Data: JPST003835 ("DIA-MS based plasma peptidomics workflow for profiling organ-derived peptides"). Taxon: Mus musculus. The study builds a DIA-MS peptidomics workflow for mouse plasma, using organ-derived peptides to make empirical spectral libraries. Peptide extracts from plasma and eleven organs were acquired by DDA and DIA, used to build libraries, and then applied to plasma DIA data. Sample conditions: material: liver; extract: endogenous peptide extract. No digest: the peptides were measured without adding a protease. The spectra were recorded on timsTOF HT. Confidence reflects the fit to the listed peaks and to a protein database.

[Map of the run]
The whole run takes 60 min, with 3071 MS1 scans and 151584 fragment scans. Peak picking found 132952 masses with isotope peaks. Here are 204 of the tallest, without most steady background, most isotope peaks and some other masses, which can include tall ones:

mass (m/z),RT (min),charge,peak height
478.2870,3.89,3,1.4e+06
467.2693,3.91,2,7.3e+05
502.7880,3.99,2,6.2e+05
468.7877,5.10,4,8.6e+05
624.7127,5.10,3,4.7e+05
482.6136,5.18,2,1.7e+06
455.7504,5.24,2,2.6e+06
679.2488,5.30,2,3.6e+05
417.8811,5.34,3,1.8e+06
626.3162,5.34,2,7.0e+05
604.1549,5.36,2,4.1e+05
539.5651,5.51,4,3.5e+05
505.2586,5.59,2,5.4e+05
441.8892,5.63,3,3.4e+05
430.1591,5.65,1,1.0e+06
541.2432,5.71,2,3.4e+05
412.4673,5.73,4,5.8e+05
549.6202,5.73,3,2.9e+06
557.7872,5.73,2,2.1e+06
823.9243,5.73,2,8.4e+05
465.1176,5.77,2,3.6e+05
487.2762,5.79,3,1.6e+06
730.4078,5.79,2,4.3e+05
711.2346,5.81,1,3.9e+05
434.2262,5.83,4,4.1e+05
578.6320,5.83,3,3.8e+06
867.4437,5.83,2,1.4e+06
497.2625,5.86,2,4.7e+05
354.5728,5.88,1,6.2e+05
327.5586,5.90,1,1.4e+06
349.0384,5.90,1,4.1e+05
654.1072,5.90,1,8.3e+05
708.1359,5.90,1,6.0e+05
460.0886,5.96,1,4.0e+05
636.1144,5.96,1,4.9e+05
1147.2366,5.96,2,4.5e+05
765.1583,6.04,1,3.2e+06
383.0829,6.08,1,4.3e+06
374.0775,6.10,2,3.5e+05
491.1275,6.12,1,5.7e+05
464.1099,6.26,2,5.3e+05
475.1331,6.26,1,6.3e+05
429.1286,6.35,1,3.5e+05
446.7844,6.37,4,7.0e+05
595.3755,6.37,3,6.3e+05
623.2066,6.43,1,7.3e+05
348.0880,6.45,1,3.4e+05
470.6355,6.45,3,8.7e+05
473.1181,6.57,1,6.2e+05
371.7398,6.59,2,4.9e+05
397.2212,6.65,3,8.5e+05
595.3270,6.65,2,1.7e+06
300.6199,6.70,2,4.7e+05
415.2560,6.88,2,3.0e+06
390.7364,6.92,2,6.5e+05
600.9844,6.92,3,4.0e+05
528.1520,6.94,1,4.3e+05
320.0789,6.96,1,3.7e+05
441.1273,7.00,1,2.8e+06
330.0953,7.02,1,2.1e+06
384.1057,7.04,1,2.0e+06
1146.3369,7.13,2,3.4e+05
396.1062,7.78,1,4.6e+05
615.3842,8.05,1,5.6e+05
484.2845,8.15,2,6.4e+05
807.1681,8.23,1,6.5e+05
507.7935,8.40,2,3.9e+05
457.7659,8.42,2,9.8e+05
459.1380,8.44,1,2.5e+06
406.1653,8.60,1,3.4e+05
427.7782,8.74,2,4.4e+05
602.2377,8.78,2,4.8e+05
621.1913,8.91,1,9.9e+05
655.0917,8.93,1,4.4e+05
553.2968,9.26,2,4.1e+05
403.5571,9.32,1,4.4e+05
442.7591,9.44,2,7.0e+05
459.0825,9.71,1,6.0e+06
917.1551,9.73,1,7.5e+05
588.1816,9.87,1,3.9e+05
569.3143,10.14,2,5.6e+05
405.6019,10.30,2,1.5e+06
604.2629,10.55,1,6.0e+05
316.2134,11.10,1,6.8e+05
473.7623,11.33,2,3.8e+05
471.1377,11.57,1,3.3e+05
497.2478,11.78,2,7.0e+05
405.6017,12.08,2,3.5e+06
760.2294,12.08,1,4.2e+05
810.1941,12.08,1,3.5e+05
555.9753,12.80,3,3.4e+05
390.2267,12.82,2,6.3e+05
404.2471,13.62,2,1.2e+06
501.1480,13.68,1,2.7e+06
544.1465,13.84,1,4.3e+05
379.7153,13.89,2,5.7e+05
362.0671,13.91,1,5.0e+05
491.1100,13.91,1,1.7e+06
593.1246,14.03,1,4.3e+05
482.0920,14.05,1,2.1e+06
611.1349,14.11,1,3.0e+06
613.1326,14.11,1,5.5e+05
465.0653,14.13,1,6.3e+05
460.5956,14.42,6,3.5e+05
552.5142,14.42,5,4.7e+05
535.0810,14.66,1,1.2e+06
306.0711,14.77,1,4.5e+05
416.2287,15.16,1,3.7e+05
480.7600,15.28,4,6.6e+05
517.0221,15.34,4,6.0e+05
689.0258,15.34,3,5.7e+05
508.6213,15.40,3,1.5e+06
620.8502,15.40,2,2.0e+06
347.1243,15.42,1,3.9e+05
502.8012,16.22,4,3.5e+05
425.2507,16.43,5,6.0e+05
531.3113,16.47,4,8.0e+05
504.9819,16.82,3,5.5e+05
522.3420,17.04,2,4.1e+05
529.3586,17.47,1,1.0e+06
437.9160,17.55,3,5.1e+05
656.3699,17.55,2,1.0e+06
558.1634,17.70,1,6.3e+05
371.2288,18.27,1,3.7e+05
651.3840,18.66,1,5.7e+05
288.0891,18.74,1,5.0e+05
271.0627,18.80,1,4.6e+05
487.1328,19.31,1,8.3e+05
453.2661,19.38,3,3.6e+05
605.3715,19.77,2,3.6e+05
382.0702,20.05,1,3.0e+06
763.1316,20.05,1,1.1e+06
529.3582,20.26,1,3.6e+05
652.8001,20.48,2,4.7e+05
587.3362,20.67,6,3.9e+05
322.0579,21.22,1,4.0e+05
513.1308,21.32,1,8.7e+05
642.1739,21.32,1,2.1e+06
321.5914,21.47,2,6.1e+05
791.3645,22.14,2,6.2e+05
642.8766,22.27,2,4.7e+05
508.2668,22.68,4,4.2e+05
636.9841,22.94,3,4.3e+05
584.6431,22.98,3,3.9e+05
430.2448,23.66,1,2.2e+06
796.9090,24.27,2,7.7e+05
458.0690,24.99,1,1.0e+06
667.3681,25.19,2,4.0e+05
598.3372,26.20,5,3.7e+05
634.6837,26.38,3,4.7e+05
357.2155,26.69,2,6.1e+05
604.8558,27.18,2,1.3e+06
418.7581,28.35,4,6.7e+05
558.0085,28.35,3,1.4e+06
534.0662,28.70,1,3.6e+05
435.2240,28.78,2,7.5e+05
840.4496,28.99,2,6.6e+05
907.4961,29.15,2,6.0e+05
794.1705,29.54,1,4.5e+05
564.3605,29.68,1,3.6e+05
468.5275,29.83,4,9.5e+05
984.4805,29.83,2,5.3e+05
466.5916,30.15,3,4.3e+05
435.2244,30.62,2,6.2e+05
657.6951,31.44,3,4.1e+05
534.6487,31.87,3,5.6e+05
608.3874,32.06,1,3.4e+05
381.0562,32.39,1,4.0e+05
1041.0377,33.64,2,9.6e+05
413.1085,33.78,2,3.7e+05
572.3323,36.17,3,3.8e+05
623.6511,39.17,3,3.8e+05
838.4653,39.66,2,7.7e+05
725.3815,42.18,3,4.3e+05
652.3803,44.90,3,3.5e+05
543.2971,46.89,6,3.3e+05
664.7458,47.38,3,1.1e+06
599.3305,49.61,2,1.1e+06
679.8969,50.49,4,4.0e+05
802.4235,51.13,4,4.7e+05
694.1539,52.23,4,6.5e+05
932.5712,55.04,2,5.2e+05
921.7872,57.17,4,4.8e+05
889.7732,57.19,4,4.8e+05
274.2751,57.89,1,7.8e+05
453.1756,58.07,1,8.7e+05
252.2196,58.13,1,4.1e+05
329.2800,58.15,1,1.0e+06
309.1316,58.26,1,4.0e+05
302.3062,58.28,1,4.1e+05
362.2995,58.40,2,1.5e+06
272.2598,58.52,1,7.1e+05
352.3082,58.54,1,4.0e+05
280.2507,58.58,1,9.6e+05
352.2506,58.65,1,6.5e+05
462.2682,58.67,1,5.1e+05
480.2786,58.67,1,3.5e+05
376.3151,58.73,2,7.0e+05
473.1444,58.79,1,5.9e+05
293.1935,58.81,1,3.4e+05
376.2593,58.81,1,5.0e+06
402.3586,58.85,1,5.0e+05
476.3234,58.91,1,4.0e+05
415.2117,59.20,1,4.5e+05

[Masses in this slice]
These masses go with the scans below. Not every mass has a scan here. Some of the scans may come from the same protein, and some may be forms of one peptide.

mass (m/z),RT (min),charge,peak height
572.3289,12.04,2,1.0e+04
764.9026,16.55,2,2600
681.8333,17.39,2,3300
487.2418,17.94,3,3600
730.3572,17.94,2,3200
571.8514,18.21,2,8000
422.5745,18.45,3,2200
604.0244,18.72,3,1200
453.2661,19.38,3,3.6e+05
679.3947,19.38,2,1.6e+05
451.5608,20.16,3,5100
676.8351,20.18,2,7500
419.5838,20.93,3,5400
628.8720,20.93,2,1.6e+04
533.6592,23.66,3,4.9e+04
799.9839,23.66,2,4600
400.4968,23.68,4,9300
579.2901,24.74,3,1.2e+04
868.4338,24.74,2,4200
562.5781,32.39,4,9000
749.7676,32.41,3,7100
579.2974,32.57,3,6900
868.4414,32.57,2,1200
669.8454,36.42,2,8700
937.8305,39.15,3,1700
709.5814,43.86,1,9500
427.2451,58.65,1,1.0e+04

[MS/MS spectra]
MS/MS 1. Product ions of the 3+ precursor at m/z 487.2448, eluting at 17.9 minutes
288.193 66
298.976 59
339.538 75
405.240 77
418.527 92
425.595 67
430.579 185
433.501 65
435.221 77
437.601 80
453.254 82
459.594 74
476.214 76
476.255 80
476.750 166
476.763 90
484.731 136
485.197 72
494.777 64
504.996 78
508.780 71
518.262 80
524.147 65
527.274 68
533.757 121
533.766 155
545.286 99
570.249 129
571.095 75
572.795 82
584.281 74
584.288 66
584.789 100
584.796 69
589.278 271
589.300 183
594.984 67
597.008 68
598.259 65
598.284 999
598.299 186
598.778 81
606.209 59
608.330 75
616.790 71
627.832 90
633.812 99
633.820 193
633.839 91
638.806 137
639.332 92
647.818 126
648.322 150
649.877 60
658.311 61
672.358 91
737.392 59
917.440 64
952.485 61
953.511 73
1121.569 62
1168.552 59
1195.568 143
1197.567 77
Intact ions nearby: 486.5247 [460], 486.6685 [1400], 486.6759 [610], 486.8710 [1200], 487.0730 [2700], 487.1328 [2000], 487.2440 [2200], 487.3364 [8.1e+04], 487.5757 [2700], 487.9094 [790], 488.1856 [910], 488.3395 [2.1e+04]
Interpreted peaks:
* 737.392 = b6
* 476.255 = b8++
* 533.766 = b9++
* 1195.568 = b10
* 598.284 = b10++
* 647.818 = b11++
* 589.278 = b10-H2O++
* 638.806 = b11-H2O++
* 648.322 = b11++ isotope
Possible peptides:
#1 PRKPEEVDDEVF, 90%
Source protein: Ornithine transcarbamylase, mitochondrial (Otc, P11725)

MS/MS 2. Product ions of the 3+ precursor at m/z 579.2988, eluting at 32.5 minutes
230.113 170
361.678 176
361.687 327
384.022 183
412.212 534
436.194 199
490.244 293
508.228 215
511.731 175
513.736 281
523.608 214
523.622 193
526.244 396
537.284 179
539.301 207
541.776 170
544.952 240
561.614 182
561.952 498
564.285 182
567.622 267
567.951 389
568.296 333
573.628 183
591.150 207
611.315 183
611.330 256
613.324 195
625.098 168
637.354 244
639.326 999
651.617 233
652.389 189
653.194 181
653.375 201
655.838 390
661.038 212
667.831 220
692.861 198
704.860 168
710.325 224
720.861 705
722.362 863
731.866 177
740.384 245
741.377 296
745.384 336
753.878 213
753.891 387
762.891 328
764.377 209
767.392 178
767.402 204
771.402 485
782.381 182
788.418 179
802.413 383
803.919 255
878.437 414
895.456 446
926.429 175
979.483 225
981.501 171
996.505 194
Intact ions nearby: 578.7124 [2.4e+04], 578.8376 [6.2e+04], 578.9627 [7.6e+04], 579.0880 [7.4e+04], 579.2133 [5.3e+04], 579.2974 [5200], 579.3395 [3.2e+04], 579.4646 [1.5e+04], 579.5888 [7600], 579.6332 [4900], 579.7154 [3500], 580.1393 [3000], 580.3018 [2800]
Interpreted peaks:
* 539.301 = y5
* 652.389 = y6
* 767.402 = y7
* 895.456 = y8
* 996.505 = y9
* 771.402 = y14++
* 526.244 = b5
* 639.326 = b6
* 740.384 = b7
* 667.831 = b12++
* 802.413 = b15++
* 878.437 = y8-NH3
* 979.483 = y9-NH3
* 490.244 = y9-NH3++
* 762.891 = y14-NH3++
* 508.228 = b5-H2O
* 722.362 = b7-H2O
* 361.687 = b7-H2O++
* 412.212 = b8-H2O++
* 611.330 = a6
* 573.628 = parent-NH3+++
* 230.113 = TQ internal
Possible peptides:
#1 GHPSFLTTQDIHLGVN, 99%
Source protein: Ornithine transcarbamylase, mitochondrial (Otc, P11725)

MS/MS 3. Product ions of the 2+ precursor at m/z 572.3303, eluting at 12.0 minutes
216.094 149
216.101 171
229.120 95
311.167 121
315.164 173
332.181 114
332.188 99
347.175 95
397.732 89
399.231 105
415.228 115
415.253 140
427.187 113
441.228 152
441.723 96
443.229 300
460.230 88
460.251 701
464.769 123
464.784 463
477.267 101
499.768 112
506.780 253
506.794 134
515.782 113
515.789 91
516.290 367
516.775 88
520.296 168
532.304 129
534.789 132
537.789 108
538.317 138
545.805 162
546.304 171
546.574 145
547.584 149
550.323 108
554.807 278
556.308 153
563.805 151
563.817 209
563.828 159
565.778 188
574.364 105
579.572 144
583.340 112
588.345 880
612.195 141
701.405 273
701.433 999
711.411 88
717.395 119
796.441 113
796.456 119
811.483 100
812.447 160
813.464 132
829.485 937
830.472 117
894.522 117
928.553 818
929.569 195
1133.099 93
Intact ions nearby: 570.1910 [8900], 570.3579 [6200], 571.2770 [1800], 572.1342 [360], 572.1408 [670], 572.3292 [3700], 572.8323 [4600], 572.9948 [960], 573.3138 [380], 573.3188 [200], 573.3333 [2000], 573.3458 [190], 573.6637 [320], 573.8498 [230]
Interpreted peaks:
* 460.251 = y4
* 588.345 = y5
* 701.433 = y6
* 829.485 = y7
* 415.253 = y7++
* 928.553 = y8
* 464.784 = y8++
* 216.101 = b2
* 315.164 = b3
* 443.229 = b4
* 556.308 = b5
* 506.780 = b9++
* 229.120 = y2-H2O
* 811.483 = y7-H2O
* 812.447 = y7-NH3
* 520.296 = y9-NH3++
* 415.228 = a4
* 563.817 = parent-NH3++
Possible peptides:
#1 SQVQLKGRDL, 99%
Source protein: Ornithine transcarbamylase, mitochondrial (Otc, P11725)

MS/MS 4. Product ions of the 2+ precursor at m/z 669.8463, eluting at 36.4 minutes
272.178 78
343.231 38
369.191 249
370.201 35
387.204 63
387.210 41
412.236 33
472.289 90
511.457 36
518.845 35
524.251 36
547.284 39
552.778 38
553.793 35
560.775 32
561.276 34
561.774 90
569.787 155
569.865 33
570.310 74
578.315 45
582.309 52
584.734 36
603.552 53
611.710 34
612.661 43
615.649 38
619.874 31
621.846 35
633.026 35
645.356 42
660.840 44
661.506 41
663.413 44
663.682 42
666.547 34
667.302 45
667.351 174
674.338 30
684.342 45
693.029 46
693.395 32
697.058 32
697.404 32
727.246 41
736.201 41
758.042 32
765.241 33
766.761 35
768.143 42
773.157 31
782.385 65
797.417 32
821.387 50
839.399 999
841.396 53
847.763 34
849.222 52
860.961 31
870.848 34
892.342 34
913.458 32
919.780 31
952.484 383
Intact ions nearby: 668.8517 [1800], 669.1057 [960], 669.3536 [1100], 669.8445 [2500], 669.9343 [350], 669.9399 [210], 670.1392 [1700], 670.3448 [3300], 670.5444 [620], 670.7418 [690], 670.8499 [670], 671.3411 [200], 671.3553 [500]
Interpreted peaks:
* 667.351 = y6
* 782.385 = y7
* 839.399 = y8
* 952.484 = y9
* 569.787 = y10++
* 387.204 = b3
* 821.387 = y8-H2O
* 560.775 = y10-H2O++
* 561.276 = y10-NH3++
* 369.191 = b3-H2O
* 660.840 = parent-H2O++
Possible peptides:
#1 LSWIGDGNNILH, 90%
Source protein: Ornithine transcarbamylase, mitochondrial (Otc, P11725)

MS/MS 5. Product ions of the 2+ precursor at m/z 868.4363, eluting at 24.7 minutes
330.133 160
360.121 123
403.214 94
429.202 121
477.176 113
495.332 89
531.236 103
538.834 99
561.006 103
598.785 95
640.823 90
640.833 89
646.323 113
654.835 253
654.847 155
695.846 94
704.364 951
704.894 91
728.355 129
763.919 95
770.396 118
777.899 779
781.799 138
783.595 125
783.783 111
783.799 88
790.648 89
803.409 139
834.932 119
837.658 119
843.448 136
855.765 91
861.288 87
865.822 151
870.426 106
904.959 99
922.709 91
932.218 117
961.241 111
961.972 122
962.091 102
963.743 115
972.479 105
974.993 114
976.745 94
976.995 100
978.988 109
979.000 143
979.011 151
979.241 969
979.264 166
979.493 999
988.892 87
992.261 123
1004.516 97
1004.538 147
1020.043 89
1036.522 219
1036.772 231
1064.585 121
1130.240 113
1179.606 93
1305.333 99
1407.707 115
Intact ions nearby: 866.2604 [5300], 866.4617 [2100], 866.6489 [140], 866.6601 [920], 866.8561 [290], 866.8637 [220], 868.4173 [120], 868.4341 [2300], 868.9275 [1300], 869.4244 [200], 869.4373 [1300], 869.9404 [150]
Interpreted peaks:
* 495.332 = b4
* 1064.585 = b9
* 1179.606 = b10
* 654.835 = b11++
* 1407.707 = b12
* 704.364 = b12++
* 777.899 = b13++
* 646.323 = b11-NH3++
* 695.846 = b12-NH3++
* 330.133 = VDD internal
Possible peptides:
#1 LPRKPEEVDDEVFY, 90%
Source protein: Ornithine transcarbamylase, mitochondrial (Otc, P11725)

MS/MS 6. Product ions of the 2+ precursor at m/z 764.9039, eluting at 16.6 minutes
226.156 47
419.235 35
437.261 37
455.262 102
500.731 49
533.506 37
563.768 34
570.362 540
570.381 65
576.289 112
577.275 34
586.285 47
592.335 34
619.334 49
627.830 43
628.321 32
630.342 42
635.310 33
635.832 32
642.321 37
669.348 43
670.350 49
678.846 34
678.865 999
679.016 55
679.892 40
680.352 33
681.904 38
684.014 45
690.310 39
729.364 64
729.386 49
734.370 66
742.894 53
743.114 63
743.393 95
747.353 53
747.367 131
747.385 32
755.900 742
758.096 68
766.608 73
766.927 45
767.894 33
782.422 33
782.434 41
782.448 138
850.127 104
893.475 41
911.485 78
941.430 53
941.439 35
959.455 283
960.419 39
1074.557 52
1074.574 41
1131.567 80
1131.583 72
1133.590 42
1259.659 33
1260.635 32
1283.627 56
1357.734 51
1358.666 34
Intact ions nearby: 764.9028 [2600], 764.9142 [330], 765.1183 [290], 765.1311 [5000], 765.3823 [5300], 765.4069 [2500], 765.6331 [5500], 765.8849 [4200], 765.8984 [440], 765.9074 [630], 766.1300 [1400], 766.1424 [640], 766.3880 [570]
Interpreted peaks:
* 570.362 = y5
* 782.434 = y7
* 911.485 = y8
* 1074.557 = y9
* 1131.567 = y10
* 1259.659 = y11
* 630.342 = y11++
* 678.865 = y12++
* 729.386 = y13++
* 455.262 = b5
* 747.367 = b7
* 959.455 = b9
* 1283.627 = b12
* 642.321 = b12++
* 893.475 = y8-H2O
* 670.350 = y12-NH3++
* 729.364 = b7-H2O
* 941.439 = b9-H2O
* 755.900 = parent-H2O++
* 226.156 = PK internal
Possible peptides:
#1 ATPKGYEPDPNIVK, 99%
Source protein: Ornithine transcarbamylase, mitochondrial (Otc, P11725)

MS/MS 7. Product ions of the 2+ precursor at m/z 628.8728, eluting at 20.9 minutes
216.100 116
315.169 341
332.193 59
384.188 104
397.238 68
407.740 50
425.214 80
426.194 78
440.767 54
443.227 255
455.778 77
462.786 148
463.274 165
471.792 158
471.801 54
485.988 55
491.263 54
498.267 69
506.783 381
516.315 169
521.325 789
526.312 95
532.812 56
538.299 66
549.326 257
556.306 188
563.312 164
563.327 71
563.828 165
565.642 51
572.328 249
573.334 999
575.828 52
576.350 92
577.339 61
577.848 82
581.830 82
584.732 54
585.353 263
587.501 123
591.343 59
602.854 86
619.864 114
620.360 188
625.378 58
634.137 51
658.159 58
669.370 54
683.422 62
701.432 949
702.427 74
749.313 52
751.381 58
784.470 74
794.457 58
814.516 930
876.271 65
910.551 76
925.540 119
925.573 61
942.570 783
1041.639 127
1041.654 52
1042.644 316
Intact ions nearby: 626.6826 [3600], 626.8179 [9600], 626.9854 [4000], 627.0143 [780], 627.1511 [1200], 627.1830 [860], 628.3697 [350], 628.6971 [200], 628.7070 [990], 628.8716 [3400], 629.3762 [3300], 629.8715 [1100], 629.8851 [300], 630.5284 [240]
Against scan 3, this peptide measures about 113.09 Da heavier. Shared peaks include scan 3's b2, b3, b4, b5 and b9++. Moved by the same mass, divided by the ion's charge: scan 3's y4 to 573.334 (y5 here), y5 to 701.432 (y6 here), y6 to 814.516 (y7 here), y7 to 942.570 (y8 here), y7++ to 471.792 (y8++ here).
Interpreted peaks:
* 516.315 = y4
* 573.334 = y5
* 701.432 = y6
* 814.516 = y7
* 942.570 = y8
* 471.792 = y8++
* 1041.639 = y9
* 521.325 = y9++
* 585.353 = y10++
* 216.100 = b2
* 315.169 = b3
* 443.227 = b4
* 556.306 = b5
* 506.783 = b9++
* 563.327 = b10++
* 683.422 = y6-H2O
* 925.540 = y8-NH3
* 462.786 = y8-H2O++
* 463.274 = y8-NH3++
* 576.350 = y10-H2O++
* 425.214 = b4-H2O
* 426.194 = b4-NH3
* 538.299 = b5-H2O
* 498.267 = b9-NH3++
* 619.864 = parent-H2O++
* 620.360 = parent-NH3++
Possible peptides:
#1 SQVQLKGRDLL, 99%
Source protein: Ornithine transcarbamylase, mitochondrial (Otc, P11725)

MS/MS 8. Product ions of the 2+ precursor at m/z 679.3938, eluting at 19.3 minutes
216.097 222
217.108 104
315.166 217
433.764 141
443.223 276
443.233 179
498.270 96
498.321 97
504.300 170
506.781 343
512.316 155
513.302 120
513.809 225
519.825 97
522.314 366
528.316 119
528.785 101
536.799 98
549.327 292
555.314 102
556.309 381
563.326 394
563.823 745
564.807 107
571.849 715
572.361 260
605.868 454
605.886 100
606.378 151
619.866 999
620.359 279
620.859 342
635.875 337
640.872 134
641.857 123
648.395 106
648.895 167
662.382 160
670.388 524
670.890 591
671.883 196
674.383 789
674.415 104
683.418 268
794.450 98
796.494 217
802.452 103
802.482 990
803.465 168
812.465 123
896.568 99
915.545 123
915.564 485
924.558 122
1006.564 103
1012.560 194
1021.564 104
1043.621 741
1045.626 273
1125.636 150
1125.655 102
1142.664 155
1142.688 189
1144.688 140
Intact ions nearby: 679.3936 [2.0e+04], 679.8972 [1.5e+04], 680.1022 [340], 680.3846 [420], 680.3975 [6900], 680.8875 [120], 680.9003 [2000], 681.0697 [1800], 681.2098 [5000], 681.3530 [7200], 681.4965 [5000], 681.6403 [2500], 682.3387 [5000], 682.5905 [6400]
Relative to scan 7, the neutral mass is about 101.04 Da heavier. Shared peaks include scan 7's b2, b3, b4, b5, b9++ and b10++. Moved by the same mass, divided by the ion's charge: scan 7's y5 to 674.383 (y6 here), y6 to 802.482 (y7 here), y7 to 915.564 (y8 here), y8 to 1043.621 (y9 here), y8++ to 522.314 (y9++ here).
Interpreted peaks:
* 674.383 = y6
* 802.482 = y7
* 915.564 = y8
* 1043.621 = y9
* 522.314 = y9++
* 1142.688 = y10
* 571.849 = y10++
* 635.875 = y11++
* 216.097 = b2
* 315.166 = b3
* 443.223 = b4
* 556.309 = b5
* 1012.560 = b9
* 506.781 = b9++
* 1125.636 = b10
* 563.326 = b10++
* 619.866 = b11++
* 513.302 = y9-H2O++
* 1125.655 = y10-NH3
* 498.270 = b9-NH3++
* 528.316 = a5
* 670.388 = parent-H2O++
* 670.890 = parent-H2O++ isotope
Possible peptides:
#1 SQVQLKGRDLLT, 99%
Source protein: Ornithine transcarbamylase, mitochondrial (Otc, P11725)

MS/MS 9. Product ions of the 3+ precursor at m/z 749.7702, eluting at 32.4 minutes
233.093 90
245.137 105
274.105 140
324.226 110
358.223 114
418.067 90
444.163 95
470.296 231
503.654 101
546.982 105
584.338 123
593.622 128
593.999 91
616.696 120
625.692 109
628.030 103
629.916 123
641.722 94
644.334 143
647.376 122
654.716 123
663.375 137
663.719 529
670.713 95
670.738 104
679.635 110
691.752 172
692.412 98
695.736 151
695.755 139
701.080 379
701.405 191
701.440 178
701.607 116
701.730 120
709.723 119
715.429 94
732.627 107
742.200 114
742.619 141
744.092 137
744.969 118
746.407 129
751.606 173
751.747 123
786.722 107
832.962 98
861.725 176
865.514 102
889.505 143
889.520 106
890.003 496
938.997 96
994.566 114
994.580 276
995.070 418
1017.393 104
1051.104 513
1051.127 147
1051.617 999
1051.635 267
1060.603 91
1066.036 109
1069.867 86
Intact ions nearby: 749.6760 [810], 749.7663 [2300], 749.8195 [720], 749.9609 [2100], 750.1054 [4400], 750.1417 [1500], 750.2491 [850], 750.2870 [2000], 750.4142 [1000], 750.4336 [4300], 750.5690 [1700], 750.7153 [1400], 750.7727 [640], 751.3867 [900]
Interpreted peaks:
* 470.296 = y4
* 1060.603 = y9
* 715.429 = y12++
* 274.105 = b3
* 832.962 = b14++
* 889.505 = b15++
* 994.566 = b17++
* 1051.104 = b18++
* 644.334 = b6-H2O
* 744.092 = parent-NH3+++
Possible peptides:
#1 SADLKFRIKQKGEYLPLLQ, 90%
Source protein: Ornithine transcarbamylase, mitochondrial (Otc, P11725)

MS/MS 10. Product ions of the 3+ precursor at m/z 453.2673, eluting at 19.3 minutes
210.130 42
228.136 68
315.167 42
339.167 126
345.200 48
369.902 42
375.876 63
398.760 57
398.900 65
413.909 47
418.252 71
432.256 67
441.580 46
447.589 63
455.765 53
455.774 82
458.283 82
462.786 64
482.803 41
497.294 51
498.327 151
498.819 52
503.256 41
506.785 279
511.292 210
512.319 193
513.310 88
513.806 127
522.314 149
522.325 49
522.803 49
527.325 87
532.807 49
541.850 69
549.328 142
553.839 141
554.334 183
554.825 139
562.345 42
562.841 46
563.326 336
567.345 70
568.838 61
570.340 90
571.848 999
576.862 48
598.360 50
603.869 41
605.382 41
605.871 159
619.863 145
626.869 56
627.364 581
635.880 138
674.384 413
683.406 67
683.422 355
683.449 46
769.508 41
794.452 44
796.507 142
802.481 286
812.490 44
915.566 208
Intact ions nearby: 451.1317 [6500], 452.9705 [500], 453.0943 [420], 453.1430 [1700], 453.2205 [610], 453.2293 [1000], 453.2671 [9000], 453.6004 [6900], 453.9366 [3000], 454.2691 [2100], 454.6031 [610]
Same neutral mass as scan 8, in a different charge state and at about the same time. Shared peaks include that scan's b10++, b11++, y6, y7, y8, y9++, y10++ and y11++.
Interpreted peaks:
* 674.384 = y6
* 802.481 = y7
* 915.566 = y8
* 458.283 = y8++
* 522.314 = y9++
* 571.848 = y10++
* 635.880 = y11++
* 315.167 = b3
* 506.785 = b9++
* 563.326 = b10++
* 619.863 = b11++
* 513.310 = y9-H2O++
* 513.806 = y9-NH3++
* 562.841 = y10-H2O++
* 626.869 = y11-H2O++
* 627.364 = y11-NH3++
* 447.589 = parent-NH3+++
* 228.136 = QV internal
Possible peptides:
#1 SQVQLKGRDLLT, 99%
Source protein: Ornithine transcarbamylase, mitochondrial (Otc, P11725)

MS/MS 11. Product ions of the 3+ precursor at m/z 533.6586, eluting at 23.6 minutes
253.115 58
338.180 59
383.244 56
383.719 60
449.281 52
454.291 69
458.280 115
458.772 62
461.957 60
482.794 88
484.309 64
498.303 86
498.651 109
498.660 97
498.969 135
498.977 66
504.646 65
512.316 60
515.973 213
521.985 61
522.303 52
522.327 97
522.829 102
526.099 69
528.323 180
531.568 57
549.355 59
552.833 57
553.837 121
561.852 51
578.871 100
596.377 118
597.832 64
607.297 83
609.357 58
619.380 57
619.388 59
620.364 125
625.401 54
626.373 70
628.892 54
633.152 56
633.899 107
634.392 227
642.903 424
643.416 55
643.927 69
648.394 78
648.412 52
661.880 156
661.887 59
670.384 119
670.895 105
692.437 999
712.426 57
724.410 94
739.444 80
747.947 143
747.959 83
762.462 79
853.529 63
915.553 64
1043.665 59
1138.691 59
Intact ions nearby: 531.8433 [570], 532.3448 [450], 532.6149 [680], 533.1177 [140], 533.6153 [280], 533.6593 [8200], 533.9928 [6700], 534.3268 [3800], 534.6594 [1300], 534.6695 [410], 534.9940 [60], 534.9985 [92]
Relative to scan 10, this peptide measures about 241.17 Da heavier. Moved by the same mass, divided by the ion's charge: that scan's y6 to 915.553 (y8 here), y7 to 1043.665 (y9 here), y8++ to 578.871 (y10++ here), y9++ to 642.903 (y11++ here), y10++ to 692.437 (y12++ here).
Interpreted peaks:
* 915.553 = y8
* 458.280 = y8++
* 1043.665 = y9
* 522.327 = y9++
* 578.871 = y10++
* 642.903 = y11++
* 692.437 = y12++
* 461.957 = y12+++
* 504.646 = y13+++
* 670.384 = b12++
* 449.281 = y8-H2O++
* 633.899 = y11-H2O++
* 634.392 = y11-NH3++
* 747.959 = y13-NH3++
* 724.410 = b7-NH3
* 661.880 = b12-NH3++
* 498.303 = RDLL internal
* 522.829 = y9++ isotope
Possible peptides:
#1 SQVQLKGRDLLTLK, 90%
Source protein: Ornithine transcarbamylase, mitochondrial (Otc, P11725)

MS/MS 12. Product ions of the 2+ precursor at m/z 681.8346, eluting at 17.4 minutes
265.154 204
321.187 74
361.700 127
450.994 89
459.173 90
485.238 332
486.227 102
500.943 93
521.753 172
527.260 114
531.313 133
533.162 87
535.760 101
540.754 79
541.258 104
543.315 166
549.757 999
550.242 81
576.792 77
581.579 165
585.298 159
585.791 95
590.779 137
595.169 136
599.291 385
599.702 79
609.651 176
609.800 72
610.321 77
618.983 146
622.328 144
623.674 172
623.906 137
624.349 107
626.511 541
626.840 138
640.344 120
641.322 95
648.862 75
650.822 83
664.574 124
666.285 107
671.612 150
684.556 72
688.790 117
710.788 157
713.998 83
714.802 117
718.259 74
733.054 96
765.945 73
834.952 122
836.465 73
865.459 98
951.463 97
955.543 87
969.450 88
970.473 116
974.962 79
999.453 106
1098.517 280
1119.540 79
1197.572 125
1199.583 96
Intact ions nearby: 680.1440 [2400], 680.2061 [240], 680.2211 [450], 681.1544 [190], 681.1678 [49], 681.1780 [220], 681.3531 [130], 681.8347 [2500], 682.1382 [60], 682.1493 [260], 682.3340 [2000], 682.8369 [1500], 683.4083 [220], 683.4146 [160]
Relative to scan 1, this peptide measures about 97.06 Da lighter. Moved by the same mass, divided by the ion's charge: that scan's b6 to 640.344 (b5 here), b9++ to 485.238 (b8++ here), b10 to 1098.517 (b9 here), b10++ to 549.757 (b9++ here), b11++ to 599.291 (b10++ here).
Interpreted peaks:
* 265.154 = y2
* 640.344 = b5
* 969.450 = b8
* 485.238 = b8++
* 1098.517 = b9
* 549.757 = b9++
* 1197.572 = b10
* 599.291 = b10++
* 622.328 = b5-H2O
* 361.700 = b6-NH3++
* 951.463 = b8-H2O
* 540.754 = b9-H2O++
* 590.779 = b10-NH3++
* 459.173 = EVDD internal
* 541.258 = b9-H2O++ isotope
Possible peptides:
#1 RKPEEVDDEVF, 90%
Source protein: Ornithine transcarbamylase, mitochondrial (Otc, P11725)

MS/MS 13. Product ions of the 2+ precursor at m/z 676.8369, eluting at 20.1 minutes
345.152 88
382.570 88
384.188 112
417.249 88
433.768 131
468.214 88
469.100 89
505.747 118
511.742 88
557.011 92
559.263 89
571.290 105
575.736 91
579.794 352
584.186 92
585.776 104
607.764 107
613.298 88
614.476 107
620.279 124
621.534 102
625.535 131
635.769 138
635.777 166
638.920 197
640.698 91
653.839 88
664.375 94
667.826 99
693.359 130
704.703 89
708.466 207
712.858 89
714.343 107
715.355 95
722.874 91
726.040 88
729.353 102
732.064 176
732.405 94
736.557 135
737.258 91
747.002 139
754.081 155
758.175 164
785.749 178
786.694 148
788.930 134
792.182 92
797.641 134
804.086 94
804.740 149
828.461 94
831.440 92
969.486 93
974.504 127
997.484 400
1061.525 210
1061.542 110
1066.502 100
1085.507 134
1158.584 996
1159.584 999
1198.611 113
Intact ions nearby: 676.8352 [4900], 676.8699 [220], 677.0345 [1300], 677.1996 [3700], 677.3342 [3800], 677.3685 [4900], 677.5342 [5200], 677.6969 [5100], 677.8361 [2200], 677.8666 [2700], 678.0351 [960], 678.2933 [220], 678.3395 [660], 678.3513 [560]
Against scan 2, this peptide measures about 383.22 Da lighter. Moved by the same mass, divided by the ion's charge: that scan's y7 to 384.188 (y3 here), y9 to 613.298 (y5 here), y14++ to 579.794 (y10++ here).
Interpreted peaks:
* 384.188 = y3
* 613.298 = y5
* 714.343 = y6
* 974.504 = y8
* 1061.525 = y9
* 1158.584 = y10
* 579.794 = y10++
* 969.486 = b9
* 571.290 = y10-NH3++
* 1066.502 = b10-H2O
* 667.826 = parent-H2O++
* 1159.584 = y10 isotope
Possible peptides:
#1 GHPSFLTTQDIH, 99%
Source protein: Ornithine transcarbamylase, mitochondrial (Otc, P11725)

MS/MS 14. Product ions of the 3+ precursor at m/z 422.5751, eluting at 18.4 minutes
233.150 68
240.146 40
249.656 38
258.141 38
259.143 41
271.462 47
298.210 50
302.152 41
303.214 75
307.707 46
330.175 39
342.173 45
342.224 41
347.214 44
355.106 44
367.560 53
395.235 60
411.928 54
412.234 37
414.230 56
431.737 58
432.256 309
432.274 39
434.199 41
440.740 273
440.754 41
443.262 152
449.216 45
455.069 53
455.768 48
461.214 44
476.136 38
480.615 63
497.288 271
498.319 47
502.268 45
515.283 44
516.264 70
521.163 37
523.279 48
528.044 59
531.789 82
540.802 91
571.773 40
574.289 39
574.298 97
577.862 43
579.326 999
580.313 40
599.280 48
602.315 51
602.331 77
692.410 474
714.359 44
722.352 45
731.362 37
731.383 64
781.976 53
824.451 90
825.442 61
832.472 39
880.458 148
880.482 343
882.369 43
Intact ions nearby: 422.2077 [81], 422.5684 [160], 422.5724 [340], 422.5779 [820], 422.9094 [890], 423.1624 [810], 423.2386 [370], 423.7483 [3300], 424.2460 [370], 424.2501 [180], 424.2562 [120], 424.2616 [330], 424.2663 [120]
Interpreted peaks:
* 303.214 = y2
* 432.256 = y3
* 579.326 = y4
* 692.410 = y5
* 412.234 = y6++
* 880.482 = y7
* 440.740 = y7++
* 497.288 = y8++
* 540.802 = y9++
* 443.262 = b5
* 574.298 = b6
* 431.737 = y7-H2O++
* 531.789 = y9-H2O++
* 302.152 = LGM internal
Possible peptides:
#1 GKSLGMIFEKR, 99%
Source protein: Ornithine transcarbamylase, mitochondrial (Otc, P11725)

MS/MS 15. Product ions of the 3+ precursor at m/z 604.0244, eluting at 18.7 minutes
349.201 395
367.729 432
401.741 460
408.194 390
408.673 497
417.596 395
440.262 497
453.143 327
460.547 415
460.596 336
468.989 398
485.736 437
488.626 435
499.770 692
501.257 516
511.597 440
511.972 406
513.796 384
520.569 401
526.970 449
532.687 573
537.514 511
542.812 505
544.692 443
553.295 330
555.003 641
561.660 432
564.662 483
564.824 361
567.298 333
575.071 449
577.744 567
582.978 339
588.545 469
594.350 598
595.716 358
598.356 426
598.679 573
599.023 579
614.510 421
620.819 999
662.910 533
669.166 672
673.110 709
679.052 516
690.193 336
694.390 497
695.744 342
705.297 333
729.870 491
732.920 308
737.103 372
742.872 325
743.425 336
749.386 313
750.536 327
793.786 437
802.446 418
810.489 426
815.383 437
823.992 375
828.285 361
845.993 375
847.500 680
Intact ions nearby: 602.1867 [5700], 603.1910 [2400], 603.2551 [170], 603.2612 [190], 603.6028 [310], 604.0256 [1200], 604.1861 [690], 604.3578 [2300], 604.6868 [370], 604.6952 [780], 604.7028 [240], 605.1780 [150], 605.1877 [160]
Interpreted peaks:
* 401.741 = y7++
* 743.425 = y13++
* 732.920 = b13++
* 845.993 = b15++
* 513.796 = y9-NH3++
* 598.356 = parent-NH3+++
Possible peptides:
#1 KPVQSQVQLKGRDLLT, 90%
Source protein: Ornithine transcarbamylase, mitochondrial (Otc, P11725)

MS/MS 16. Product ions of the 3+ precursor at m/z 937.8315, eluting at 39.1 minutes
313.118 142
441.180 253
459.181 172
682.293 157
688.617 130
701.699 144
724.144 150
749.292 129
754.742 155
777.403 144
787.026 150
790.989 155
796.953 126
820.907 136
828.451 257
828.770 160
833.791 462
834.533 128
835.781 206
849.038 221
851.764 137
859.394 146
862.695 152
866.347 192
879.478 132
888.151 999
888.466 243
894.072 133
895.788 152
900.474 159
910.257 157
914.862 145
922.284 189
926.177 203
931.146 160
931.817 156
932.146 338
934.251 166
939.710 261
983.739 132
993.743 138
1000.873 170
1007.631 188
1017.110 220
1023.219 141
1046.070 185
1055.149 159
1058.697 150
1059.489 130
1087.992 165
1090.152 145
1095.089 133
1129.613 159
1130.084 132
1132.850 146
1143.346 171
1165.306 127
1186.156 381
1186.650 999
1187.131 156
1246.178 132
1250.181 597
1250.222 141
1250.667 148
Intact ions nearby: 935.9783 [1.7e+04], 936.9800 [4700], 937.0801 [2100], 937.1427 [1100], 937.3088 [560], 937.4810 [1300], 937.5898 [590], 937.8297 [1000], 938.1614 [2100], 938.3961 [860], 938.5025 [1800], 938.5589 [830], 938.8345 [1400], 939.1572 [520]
Interpreted peaks:
* 313.118 = y2
* 441.180 = y3
* 900.474 = y15++
* 790.989 = b14++
* 1129.613 = b20++
* 1186.156 = b21++
* 1250.181 = b22++
* 931.817 = parent-H2O+++
* 932.146 = parent-NH3+++
* 1186.650 = b21++ isotope
Possible peptides:
#1 SQVQLKGRDLLTLKNFTGEEIQYM, 60%
#2 something unlisted, 40%
Source protein: Ornithine transcarbamylase, mitochondrial (Otc, P11725), if the peptide is right

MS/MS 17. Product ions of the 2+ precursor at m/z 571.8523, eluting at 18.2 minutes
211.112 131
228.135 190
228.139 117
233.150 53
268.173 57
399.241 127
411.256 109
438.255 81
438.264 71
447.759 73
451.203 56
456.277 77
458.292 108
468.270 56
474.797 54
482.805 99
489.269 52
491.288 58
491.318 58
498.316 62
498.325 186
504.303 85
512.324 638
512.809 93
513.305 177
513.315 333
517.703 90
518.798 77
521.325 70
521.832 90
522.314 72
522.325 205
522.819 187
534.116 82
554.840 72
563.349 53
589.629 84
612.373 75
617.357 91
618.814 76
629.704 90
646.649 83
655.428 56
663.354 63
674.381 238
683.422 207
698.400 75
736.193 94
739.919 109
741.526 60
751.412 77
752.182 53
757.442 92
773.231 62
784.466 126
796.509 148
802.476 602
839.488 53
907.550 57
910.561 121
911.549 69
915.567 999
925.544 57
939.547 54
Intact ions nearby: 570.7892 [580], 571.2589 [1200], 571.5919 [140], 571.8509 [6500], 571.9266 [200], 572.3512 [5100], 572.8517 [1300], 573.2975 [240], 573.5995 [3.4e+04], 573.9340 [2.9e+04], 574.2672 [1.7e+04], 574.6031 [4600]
Compared with scan 8, the neutral mass is about 215.08 Da lighter. Shared peaks include that scan's y6, y7, y8 and y9++. Moved by the same mass, divided by the ion's charge: that scan's b4 to 228.135 (b2 here), b9++ to 399.241 (b7++ here), b10 to 910.561 (b8 here), b11++ to 512.324 (b9++ here).
Interpreted peaks:
* 233.150 = y2
* 617.357 = y5
* 674.381 = y6
* 802.476 = y7
* 915.567 = y8
* 458.292 = y8++
* 522.314 = y9++
* 228.135 = b2
* 399.241 = b7++
* 910.561 = b8
* 512.324 = b9++
* 784.466 = y7-H2O
* 513.305 = y9-H2O++
Possible peptides:
#1 VQLKGRDLLT, 99%
Source protein: Ornithine transcarbamylase, mitochondrial (Otc, P11725)

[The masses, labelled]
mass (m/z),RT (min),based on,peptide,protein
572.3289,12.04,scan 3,SQVQLKGRDL,Otc
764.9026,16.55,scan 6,ATPKGYEPDPNIVK,Otc
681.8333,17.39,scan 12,RKPEEVDDEVF,Otc
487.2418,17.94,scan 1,PRKPEEVDDEVF,Otc
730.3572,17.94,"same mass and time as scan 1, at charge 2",PRKPEEVDDEVF,Otc
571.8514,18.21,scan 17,VQLKGRDLLT,Otc
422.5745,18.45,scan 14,GKSLGMIFEKR,Otc
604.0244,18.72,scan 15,KPVQSQVQLKGRDLLT,Otc
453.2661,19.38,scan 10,SQVQLKGRDLLT,Otc
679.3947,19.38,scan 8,SQVQLKGRDLLT,Otc
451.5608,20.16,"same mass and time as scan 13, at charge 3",GHPSFLTTQDIH,Otc
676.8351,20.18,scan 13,GHPSFLTTQDIH,Otc
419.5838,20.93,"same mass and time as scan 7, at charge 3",SQVQLKGRDLL,Otc
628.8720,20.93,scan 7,SQVQLKGRDLL,Otc
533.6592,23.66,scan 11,SQVQLKGRDLLTLK,Otc
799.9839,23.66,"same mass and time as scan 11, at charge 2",SQVQLKGRDLLTLK,Otc
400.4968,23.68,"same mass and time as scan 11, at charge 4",SQVQLKGRDLLTLK,Otc
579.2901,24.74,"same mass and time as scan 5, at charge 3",LPRKPEEVDDEVFY,Otc
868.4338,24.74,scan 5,LPRKPEEVDDEVFY,Otc
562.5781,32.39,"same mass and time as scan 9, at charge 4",SADLKFRIKQKGEYLPLLQ,Otc
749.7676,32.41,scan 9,SADLKFRIKQKGEYLPLLQ,Otc
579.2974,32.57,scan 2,GHPSFLTTQDIHLGVN,Otc
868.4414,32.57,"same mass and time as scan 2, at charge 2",GHPSFLTTQDIHLGVN,Otc
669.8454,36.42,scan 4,LSWIGDGNNILH,Otc
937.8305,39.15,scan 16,SQVQLKGRDLLTLKNFTGEEIQYM (uncertain),"Otc, if the peptide is right"
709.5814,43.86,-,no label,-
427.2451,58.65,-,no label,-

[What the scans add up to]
- Scans 1, 2, 3, 4, 5, 6, 7, 8, 9, 10, 11, 12, 13, 14, 15 and 17: 15 peptides of Ornithine transcarbamylase, mitochondrial (Otc, P11725). These scans cover residues 29-46, 60-89, 106-121, 191-202, 218-231 and 304-317 of its 354 residues. Scan 16 may belong here too.